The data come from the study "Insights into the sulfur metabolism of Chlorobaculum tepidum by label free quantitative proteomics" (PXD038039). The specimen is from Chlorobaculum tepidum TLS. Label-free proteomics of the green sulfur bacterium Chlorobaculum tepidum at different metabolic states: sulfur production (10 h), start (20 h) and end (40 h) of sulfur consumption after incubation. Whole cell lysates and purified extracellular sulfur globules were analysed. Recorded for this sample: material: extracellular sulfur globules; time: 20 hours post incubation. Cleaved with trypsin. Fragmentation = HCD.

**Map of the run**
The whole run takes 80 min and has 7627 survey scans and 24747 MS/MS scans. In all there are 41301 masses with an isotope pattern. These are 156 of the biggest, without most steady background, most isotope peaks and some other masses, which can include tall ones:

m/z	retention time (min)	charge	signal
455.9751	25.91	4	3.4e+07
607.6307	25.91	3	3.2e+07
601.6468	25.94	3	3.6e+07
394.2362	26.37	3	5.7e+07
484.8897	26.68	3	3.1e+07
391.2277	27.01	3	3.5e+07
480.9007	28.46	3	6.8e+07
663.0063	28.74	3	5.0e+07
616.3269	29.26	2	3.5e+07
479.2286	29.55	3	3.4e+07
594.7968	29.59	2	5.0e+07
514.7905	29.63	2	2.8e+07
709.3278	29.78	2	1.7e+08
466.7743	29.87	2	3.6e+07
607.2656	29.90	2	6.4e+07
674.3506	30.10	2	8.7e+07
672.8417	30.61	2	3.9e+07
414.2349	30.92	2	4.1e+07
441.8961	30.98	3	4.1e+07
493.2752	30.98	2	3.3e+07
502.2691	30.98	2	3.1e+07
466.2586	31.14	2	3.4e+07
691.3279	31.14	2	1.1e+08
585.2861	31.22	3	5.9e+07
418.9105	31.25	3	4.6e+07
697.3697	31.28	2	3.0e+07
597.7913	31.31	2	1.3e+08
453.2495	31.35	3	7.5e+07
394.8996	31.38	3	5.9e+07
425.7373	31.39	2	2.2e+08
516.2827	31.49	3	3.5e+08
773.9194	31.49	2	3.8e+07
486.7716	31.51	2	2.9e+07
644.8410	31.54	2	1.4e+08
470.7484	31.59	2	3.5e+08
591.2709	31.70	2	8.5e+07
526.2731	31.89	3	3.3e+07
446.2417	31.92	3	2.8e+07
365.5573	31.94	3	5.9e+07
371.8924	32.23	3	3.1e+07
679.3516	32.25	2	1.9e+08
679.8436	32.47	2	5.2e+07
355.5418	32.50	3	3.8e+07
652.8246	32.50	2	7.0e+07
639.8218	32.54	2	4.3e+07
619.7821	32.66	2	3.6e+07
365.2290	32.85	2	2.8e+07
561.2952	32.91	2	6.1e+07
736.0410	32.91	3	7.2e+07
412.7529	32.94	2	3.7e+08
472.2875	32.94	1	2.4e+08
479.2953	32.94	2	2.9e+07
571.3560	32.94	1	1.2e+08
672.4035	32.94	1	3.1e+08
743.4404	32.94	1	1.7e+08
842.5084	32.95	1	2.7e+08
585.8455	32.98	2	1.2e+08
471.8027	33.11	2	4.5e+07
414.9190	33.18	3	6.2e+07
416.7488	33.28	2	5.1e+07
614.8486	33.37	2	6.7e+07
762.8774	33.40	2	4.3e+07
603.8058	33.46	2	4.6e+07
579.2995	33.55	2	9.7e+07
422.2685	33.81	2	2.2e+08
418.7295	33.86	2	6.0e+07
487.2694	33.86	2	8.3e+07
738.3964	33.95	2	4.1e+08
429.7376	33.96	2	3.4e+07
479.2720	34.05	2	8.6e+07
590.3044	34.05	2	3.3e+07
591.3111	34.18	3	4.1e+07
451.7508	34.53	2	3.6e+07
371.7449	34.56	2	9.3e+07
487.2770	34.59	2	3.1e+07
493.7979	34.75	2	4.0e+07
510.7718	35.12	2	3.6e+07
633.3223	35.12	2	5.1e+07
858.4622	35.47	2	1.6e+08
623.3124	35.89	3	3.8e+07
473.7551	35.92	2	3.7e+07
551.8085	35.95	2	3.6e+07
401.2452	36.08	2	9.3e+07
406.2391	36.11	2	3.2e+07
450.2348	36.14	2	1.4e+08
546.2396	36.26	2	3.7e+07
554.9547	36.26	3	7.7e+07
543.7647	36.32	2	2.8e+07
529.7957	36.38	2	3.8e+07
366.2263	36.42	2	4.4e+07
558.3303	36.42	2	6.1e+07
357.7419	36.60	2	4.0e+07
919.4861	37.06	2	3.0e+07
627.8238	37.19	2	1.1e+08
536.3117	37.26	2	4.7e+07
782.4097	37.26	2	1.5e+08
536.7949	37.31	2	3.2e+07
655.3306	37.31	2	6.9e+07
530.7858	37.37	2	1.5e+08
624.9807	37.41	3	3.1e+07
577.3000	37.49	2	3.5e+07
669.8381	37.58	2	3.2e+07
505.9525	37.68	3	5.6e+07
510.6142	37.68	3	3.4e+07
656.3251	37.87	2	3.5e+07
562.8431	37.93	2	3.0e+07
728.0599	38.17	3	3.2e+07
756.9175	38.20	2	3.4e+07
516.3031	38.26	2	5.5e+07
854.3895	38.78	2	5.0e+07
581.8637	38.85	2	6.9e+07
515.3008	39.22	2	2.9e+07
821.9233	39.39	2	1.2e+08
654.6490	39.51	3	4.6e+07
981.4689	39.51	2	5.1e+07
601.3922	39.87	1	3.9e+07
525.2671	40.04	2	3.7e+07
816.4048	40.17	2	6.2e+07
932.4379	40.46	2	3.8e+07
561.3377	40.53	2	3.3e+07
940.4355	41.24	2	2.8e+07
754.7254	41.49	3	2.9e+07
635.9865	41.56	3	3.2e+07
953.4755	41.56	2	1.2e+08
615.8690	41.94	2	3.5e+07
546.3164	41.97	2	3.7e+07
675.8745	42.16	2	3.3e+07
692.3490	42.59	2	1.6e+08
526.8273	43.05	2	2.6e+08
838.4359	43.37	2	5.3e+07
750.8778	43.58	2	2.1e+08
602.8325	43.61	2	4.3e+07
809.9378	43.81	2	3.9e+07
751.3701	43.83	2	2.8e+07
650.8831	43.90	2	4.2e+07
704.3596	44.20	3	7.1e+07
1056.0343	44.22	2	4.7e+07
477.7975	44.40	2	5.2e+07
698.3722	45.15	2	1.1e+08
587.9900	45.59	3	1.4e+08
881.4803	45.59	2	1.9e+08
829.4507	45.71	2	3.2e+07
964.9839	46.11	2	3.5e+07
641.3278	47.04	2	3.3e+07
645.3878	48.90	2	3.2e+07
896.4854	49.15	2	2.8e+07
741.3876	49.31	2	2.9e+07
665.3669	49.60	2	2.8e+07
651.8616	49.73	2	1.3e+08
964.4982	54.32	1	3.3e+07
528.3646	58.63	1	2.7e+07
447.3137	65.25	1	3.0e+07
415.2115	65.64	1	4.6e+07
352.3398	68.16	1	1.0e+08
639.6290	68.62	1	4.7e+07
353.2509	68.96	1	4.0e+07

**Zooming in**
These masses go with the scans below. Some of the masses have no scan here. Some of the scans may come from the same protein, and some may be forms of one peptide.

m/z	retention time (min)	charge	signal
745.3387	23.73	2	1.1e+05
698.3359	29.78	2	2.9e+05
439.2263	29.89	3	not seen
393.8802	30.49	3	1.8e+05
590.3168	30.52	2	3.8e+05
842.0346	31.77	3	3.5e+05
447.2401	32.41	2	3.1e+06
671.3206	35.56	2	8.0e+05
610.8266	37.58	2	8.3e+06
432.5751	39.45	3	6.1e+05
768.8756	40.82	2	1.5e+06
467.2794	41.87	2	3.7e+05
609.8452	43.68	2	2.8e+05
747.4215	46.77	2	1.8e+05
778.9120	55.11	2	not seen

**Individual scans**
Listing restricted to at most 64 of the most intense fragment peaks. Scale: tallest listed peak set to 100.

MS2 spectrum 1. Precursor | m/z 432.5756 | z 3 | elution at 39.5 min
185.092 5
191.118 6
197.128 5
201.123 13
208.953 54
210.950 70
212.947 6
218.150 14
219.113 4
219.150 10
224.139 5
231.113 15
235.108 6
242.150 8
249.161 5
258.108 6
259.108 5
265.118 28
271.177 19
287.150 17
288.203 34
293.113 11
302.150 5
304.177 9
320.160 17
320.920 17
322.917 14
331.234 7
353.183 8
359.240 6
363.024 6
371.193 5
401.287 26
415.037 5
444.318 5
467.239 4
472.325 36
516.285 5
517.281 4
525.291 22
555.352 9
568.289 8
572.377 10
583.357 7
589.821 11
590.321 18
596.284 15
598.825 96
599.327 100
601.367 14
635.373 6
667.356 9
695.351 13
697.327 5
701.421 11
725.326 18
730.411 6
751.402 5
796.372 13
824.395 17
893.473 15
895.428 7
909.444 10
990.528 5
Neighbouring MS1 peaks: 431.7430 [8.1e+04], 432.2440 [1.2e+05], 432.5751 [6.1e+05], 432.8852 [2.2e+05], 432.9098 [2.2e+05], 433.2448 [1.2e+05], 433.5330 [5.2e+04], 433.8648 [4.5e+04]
Assigned peaks: 219.150 = a(2), 271.177 = y(2)-NH3, 288.203 = y(2), 401.287 = y(3), 467.239 = int. FRY, 472.325 = y(4), 516.285 = y(8)-H2O(2+), 525.291 = y(8)(2+), 583.357 = y(5)-H2O, 589.821 = y(9)-H2O(2+), 596.284 = int. FRYE, 598.825 = y(9)(2+), 599.327 = y(9)(2+)+i, 601.367 = y(5), 667.356 = a(5), 695.351 = b(5), 730.411 = y(6), 824.395 = b(6), 893.473 = y(7), 895.428 = b(7)
Rank 1: VFRYEEAILR
Match confidence: 0.99
From: Small ribosomal subunit protein bS6 (rpsF, Q8KAM1)

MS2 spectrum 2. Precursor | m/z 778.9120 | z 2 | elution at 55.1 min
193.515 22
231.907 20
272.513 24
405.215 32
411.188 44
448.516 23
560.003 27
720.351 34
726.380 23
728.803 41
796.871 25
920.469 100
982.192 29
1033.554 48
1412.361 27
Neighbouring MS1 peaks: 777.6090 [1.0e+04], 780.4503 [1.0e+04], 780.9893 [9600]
Assigned peaks: 411.188 = b(4), 720.351 = y(6), 920.469 = y(8), 1033.554 = y(9)
Rank 1: [Gln->pyro-Glu]-QAIDLITVSEELSR
Match confidence: 0.90
From: Replicative DNA helicase (dnaB, Q8KFW5)

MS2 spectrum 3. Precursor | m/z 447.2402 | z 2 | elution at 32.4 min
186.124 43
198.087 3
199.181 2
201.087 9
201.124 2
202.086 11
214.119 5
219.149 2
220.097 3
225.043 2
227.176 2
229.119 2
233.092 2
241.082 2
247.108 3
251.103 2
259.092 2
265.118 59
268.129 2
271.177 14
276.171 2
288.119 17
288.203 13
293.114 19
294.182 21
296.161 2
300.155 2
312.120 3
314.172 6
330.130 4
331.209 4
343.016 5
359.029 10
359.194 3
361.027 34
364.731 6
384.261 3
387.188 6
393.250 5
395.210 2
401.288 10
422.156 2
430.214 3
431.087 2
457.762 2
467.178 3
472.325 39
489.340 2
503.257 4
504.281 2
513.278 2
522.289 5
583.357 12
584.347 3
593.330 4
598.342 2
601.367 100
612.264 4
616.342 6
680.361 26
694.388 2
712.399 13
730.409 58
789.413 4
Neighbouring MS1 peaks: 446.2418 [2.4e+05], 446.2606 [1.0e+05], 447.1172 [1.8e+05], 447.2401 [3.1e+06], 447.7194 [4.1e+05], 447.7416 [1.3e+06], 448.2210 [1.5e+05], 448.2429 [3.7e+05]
Relative to scan 1, this peptide measures about 402.24 Da lighter. Recurring here: that scan's y(2), y(3), y(4), y(5) and y(6). Shifted by that mass: that scan's b(5) to 293.114 (b(2) here), b(6) to 422.156 (b(3) here).
Assigned peaks: 199.181 = int. IL-CO, 201.087 = int. EA, 227.176 = int. IL, 241.082 = int. EE-H2O, 259.092 = int. EE, 265.118 = a(2), 271.177 = y(2)-NH3, 288.203 = y(2), 293.114 = b(2), 296.161 = int. EAI-H2O, 312.120 = int. EEA-H2O, 314.172 = int. EAI, 330.130 = int. EEA, 384.261 = y(3)-NH3, 401.288 = y(3), 422.156 = b(3), 472.325 = y(4), 583.357 = y(5)-H2O, 584.347 = y(5)-NH3, 601.367 = y(5), 712.399 = y(6)-H2O, 730.409 = y(6)
Rank 1: YEEAILR
Match confidence: 0.99
From: Small ribosomal subunit protein bS6 (rpsF, Q8KAM1)

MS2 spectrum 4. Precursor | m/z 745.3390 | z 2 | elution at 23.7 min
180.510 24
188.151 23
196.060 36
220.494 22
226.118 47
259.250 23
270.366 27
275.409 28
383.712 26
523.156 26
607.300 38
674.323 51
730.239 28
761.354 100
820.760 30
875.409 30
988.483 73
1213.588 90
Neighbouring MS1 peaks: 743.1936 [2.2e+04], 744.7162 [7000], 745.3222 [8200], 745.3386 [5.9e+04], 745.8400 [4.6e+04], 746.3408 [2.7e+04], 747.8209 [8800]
Assigned peaks: 226.118 = int. PQ, 607.300 = y(11)(2+), 674.323 = y(6), 761.354 = y(7), 988.483 = y(9), 1213.588 = y(11)
Rank 1: EM[Oxidation]PQNLSGGEQQR
Match confidence: 0.90
From: Cell division ATP-binding protein FtsE (ftsE, Q8KEU2)

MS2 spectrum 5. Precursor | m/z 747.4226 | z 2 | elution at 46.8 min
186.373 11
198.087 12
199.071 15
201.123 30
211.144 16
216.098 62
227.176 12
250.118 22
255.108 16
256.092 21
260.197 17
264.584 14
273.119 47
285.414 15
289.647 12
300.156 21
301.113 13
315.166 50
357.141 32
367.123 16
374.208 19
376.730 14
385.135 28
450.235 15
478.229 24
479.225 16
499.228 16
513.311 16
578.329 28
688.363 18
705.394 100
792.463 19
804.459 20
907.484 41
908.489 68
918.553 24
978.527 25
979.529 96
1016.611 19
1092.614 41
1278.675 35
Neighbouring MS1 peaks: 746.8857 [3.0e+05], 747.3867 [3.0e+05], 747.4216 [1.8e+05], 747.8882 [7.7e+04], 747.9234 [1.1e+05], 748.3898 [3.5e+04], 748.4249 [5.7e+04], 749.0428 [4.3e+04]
Assigned peaks: 201.123 = b(2), 315.166 = b(3), 374.208 = int. PLY, 450.235 = a(4), 478.229 = b(4), 688.363 = y(6)-NH3, 705.394 = y(6), 804.459 = y(7), 1016.611 = y(9)
Rank 1: SLNYVLVPLYANK
Match confidence: 0.90
From: Polysaccharide biosynthesis protein (CT0273, Q8KFP9)

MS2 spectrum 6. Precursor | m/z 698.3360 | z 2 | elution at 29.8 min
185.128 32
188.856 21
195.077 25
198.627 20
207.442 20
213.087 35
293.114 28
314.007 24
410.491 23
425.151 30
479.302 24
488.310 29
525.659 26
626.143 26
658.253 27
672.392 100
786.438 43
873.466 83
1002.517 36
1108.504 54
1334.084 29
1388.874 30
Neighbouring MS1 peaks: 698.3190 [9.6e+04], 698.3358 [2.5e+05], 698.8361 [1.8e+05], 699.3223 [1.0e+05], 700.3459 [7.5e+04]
Assigned peaks: 213.087 = b(2)-H2O, 293.114 = int. YE, 488.310 = y(4), 672.392 = y(6), 786.438 = y(7), 873.466 = y(8), 1002.517 = y(9)
Rank 1: ETYESNPSLVEK
Match confidence: 0.90
From: 3-oxoadipate enol-lactonase, putative (CT1908, Q8KB81)

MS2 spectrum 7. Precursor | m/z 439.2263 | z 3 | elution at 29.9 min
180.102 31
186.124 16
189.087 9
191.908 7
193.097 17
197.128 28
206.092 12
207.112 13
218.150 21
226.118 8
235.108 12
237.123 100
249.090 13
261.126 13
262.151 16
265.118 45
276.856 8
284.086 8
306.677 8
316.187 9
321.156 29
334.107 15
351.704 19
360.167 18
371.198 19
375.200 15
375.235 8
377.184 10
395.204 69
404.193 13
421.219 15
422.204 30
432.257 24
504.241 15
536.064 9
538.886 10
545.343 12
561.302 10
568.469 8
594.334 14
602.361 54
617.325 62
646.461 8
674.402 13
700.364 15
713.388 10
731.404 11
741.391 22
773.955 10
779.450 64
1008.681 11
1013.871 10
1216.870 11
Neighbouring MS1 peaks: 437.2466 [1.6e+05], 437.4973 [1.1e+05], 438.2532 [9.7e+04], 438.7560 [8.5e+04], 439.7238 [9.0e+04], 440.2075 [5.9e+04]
Assigned peaks: nothing assigned
Rank 1: unidentified
Seems to contain ions of: M[Oxidation]EGLGISR (2+, m/z 439.72): 262.151 = y(2), 334.107 = b(3), 375.235 = y(3), 432.257 = y(4), 545.343 = y(5), 602.361 = y(6), 731.404 = y(7)

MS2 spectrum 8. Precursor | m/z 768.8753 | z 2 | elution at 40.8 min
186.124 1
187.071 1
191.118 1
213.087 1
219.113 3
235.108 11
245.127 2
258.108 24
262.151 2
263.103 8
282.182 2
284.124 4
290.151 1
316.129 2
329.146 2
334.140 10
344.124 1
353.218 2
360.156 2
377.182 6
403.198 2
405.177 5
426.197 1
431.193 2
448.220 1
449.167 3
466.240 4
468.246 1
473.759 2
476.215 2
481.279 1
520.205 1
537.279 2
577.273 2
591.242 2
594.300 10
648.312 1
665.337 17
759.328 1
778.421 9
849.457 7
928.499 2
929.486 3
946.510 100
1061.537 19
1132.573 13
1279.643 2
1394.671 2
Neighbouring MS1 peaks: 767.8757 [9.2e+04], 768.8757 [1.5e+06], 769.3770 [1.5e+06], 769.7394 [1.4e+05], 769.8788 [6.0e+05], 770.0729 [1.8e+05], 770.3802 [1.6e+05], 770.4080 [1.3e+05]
Assigned peaks: 187.071 = int. AD, 191.118 = int. FA-CO, 213.087 = int. DP, 219.113 = int. FA, 235.108 = int. FS, 245.127 = y(2)-NH3, 258.108 = b(3), 262.151 = y(2), 263.103 = int. DF, 282.182 = int. PAL, 284.124 = int. ADP, 334.140 = int. ADF, 353.218 = int. PALA, 377.182 = a(4), 405.177 = b(4), 431.193 = int. FADP, 448.220 = a(5), 449.167 = int. DFAD, 466.240 = y(4), 473.759 = y(10)(2+), 476.215 = b(5), 481.279 = int. PALAGA, 537.279 = y(5), 577.273 = y(6)-NH3, 591.242 = b(6), 594.300 = y(6), 648.312 = y(7)-NH3, 665.337 = y(7), 759.328 = b(8), 778.421 = y(8), 849.457 = y(9), 928.499 = y(10)-H2O, 929.486 = y(10)-NH3, 946.510 = y(10), 1061.537 = y(11), 1132.573 = y(12), 1279.643 = y(13), 1394.671 = y(14)
Rank 1: AADFADPALAGAGFSR
Match confidence: 0.99
From: DUF177 domain-containing protein (CT2111, Q8KAP5)

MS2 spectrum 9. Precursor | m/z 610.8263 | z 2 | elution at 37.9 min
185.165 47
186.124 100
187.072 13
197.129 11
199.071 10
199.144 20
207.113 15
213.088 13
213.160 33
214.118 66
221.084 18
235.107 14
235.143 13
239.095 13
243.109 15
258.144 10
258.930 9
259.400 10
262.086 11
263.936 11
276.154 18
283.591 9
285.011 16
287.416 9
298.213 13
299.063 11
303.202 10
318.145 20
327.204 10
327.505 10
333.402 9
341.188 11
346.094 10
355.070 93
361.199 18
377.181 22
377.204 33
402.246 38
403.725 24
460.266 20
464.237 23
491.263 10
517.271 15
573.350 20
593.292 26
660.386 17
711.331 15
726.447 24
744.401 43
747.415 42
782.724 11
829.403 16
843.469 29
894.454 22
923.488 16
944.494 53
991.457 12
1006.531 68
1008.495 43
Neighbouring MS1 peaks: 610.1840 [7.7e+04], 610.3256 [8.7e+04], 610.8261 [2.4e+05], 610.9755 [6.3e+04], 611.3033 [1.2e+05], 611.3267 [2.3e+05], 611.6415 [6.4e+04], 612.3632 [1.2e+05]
Assigned peaks: 185.165 = a(2), 213.160 = b(2), 327.204 = b(3), 361.199 = y(2), 460.266 = y(3), 573.350 = y(4), 660.386 = y(5), 747.415 = y(6), 894.454 = y(7), 944.494 = y(8)-CH4SO, 991.457 = y(8)-NH3, 1008.495 = y(8)
Rank 1: IVNM[Oxidation]SSLVWR
Match confidence: 0.99
From: 7-alpha-hydroxysteroid dehydrogenase (hdhA, Q8KDX4)
Likely interfering peptide: NVYVNLDGVAR (2+, m/z 610.33): 214.118 = b(2), 377.181 = b(3), 402.246 = y(4), 517.271 = y(5), 744.401 = y(7), 843.469 = y(8), 1006.531 = y(9)

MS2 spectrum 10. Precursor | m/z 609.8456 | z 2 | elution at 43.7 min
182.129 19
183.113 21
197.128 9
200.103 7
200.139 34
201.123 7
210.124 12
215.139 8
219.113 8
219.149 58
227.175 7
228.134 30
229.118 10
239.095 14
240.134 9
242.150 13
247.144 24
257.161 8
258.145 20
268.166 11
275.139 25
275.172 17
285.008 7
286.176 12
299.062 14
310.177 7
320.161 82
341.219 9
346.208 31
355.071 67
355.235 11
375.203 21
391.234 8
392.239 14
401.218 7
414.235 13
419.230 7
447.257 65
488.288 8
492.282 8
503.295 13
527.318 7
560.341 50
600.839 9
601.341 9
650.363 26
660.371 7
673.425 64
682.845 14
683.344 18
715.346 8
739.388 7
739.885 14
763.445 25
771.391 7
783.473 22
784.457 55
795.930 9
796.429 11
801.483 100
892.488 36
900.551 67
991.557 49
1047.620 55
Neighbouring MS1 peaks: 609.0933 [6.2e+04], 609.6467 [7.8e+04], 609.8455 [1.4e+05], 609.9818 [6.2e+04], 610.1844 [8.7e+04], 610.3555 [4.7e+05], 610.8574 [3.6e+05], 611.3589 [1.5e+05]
Assigned peaks: 200.139 = a(2), 210.124 = b(2)-H2O, 228.134 = b(2), 310.177 = b(3)-NH3, 503.295 = y(4), 600.839 = prec-H2O(2+), 601.341 = prec-H2O(2+)+i, 650.363 = y(5), 763.445 = y(6), 892.488 = y(7), 991.557 = y(8)
Rank 1: QVVELFTNIR
Match confidence: 0.99
From: 7-alpha-hydroxysteroid dehydrogenase (hdhA, Q8KDX4)
Likely interfering peptide: TAFVQLLTAQK (2+, m/z 610.36): 275.172 = y(2), 320.161 = b(3), 346.208 = y(3), 419.230 = b(4), 447.257 = y(4), 560.341 = y(5), 660.371 = b(6), 673.425 = y(6), 801.483 = y(7), 900.551 = y(8), 1047.620 = y(9)

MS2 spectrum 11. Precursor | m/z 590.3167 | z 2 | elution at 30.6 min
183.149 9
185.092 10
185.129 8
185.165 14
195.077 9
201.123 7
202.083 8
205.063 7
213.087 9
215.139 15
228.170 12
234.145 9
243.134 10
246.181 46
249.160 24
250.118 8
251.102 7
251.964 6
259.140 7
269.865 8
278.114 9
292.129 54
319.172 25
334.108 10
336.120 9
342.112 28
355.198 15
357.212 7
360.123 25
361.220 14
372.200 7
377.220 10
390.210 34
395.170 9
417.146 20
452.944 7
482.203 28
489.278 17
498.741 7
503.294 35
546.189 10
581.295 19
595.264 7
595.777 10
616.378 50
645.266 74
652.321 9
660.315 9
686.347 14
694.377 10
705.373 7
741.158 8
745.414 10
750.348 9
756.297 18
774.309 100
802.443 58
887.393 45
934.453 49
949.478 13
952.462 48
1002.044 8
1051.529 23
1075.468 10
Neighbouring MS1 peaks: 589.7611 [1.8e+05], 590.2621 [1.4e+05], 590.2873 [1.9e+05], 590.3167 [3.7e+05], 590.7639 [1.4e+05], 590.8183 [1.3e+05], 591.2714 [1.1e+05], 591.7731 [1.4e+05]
Assigned peaks: 228.170 = b(2), 246.181 = y(2), 357.212 = b(3), 581.295 = y(5), 694.377 = y(6), 934.453 = b(8), 952.462 = y(8), 1051.529 = y(9)
Rank 1: KVEELGYDVK
Match confidence: 0.99
From: Adenylosuccinate synthetase (purA, Q8KAK6)

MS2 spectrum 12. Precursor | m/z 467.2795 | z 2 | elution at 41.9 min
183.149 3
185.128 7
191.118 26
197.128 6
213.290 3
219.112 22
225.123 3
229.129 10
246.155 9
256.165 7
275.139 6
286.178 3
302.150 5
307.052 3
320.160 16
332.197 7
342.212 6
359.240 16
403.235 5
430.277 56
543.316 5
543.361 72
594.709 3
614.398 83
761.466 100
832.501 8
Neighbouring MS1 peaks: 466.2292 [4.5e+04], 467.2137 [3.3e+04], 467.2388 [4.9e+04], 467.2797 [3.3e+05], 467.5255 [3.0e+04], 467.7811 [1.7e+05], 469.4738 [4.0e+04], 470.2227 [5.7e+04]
Assigned peaks: 185.128 = int. AL, 191.118 = int. AF-CO, 219.112 = int. AF, 229.129 = y(2)-NH3, 246.155 = y(2), 256.165 = int. ALA, 302.150 = b(3)-H2O, 320.160 = b(3), 332.197 = int. FAL, 342.212 = y(3)-NH3, 359.240 = y(3), 403.235 = int. AFAL, 430.277 = y(4), 543.361 = y(5), 614.398 = y(6), 761.466 = y(7), 832.501 = y(8)
Rank 1: TAFALALAR
Match confidence: 0.99
From: Replicative DNA helicase (dnaB, Q8KFW5)

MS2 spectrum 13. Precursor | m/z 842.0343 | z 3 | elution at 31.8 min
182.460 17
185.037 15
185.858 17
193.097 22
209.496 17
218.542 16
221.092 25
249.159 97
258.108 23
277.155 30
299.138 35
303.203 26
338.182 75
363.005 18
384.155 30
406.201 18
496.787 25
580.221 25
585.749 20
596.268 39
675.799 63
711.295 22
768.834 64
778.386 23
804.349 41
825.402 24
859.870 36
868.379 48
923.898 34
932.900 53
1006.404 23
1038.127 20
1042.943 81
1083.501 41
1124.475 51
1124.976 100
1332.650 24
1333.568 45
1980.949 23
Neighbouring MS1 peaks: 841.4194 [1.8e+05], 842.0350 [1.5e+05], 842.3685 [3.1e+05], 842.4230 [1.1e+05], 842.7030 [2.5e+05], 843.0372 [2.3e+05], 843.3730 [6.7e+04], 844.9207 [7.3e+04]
Assigned peaks: 193.097 = int. YG-CO, 221.092 = int. YG, 249.159 = a(2), 258.108 = int. EQ, 277.155 = b(2), 338.182 = y(2), 384.155 = int. YYG, 596.268 = y(4), 675.799 = y(10)(2+), 711.295 = y(5), 768.834 = y(12)(2+), 804.349 = y(13)(2+), 859.870 = y(14)-NH3(2+), 868.379 = y(14)(2+), 923.898 = y(15)-H2O(2+), 932.900 = y(15)(2+), 1042.943 = y(17)(2+), 1124.475 = y(18)(2+), 1124.976 = y(18)(2+)+i, 1333.568 = y(10)-NH3
Rank 1: IYYGYEQAGEPQEERDEEYR
Match confidence: 0.99
From: DUF177 domain-containing protein (CT2111, Q8KAP5)

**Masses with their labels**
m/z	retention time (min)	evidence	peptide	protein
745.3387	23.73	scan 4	EM[Oxidation]PQNLSGGEQQR	ftsE
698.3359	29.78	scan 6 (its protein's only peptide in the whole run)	ETYESNPSLVEK	3-oxoadipate enol-lactonase, putative (Q8KB81) (rests on one peptide)
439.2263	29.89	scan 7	not assigned	-
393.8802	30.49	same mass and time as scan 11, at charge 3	KVEELGYDVK	purA
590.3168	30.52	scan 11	KVEELGYDVK	purA
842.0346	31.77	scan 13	IYYGYEQAGEPQEERDEEYR	DUF177 domain-containing protein (Q8KAP5)
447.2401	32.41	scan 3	YEEAILR	rpsF
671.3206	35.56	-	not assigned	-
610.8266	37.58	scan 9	IVNM[Oxidation]SSLVWR	hdhA
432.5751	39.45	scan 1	VFRYEEAILR	rpsF
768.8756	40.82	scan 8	AADFADPALAGAGFSR	DUF177 domain-containing protein (Q8KAP5)
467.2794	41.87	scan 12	TAFALALAR	dnaB
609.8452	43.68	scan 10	QVVELFTNIR	hdhA
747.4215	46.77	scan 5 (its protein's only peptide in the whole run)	SLNYVLVPLYANK	Polysaccharide biosynthesis protein (Q8KFP9) (rests on one peptide)
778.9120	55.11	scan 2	[Gln->pyro-Glu]-QAIDLITVSEELSR	dnaB

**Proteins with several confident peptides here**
- Scans 1 and 3: 2 peptides of Small ribosomal subunit protein bS6 (rpsF, Q8KAM1). These scans cover residues 81-90 of its 131 residues.
- Scans 2 and 12: 2 peptides of Replicative DNA helicase (dnaB, Q8KFW5). These scans cover residues 79-92 and 233-241 of its 511 residues.
- Scans 8 and 13: 2 peptides of DUF177 domain-containing protein (CT2111, Q8KAP5). These scans cover residues 30-45 and 91-110 of its 178 residues.
- Scans 9 and 10: 2 peptides of 7-alpha-hydroxysteroid dehydrogenase (hdhA, Q8KDX4). These scans cover residues 68-77 and 138-147 of its 252 residues.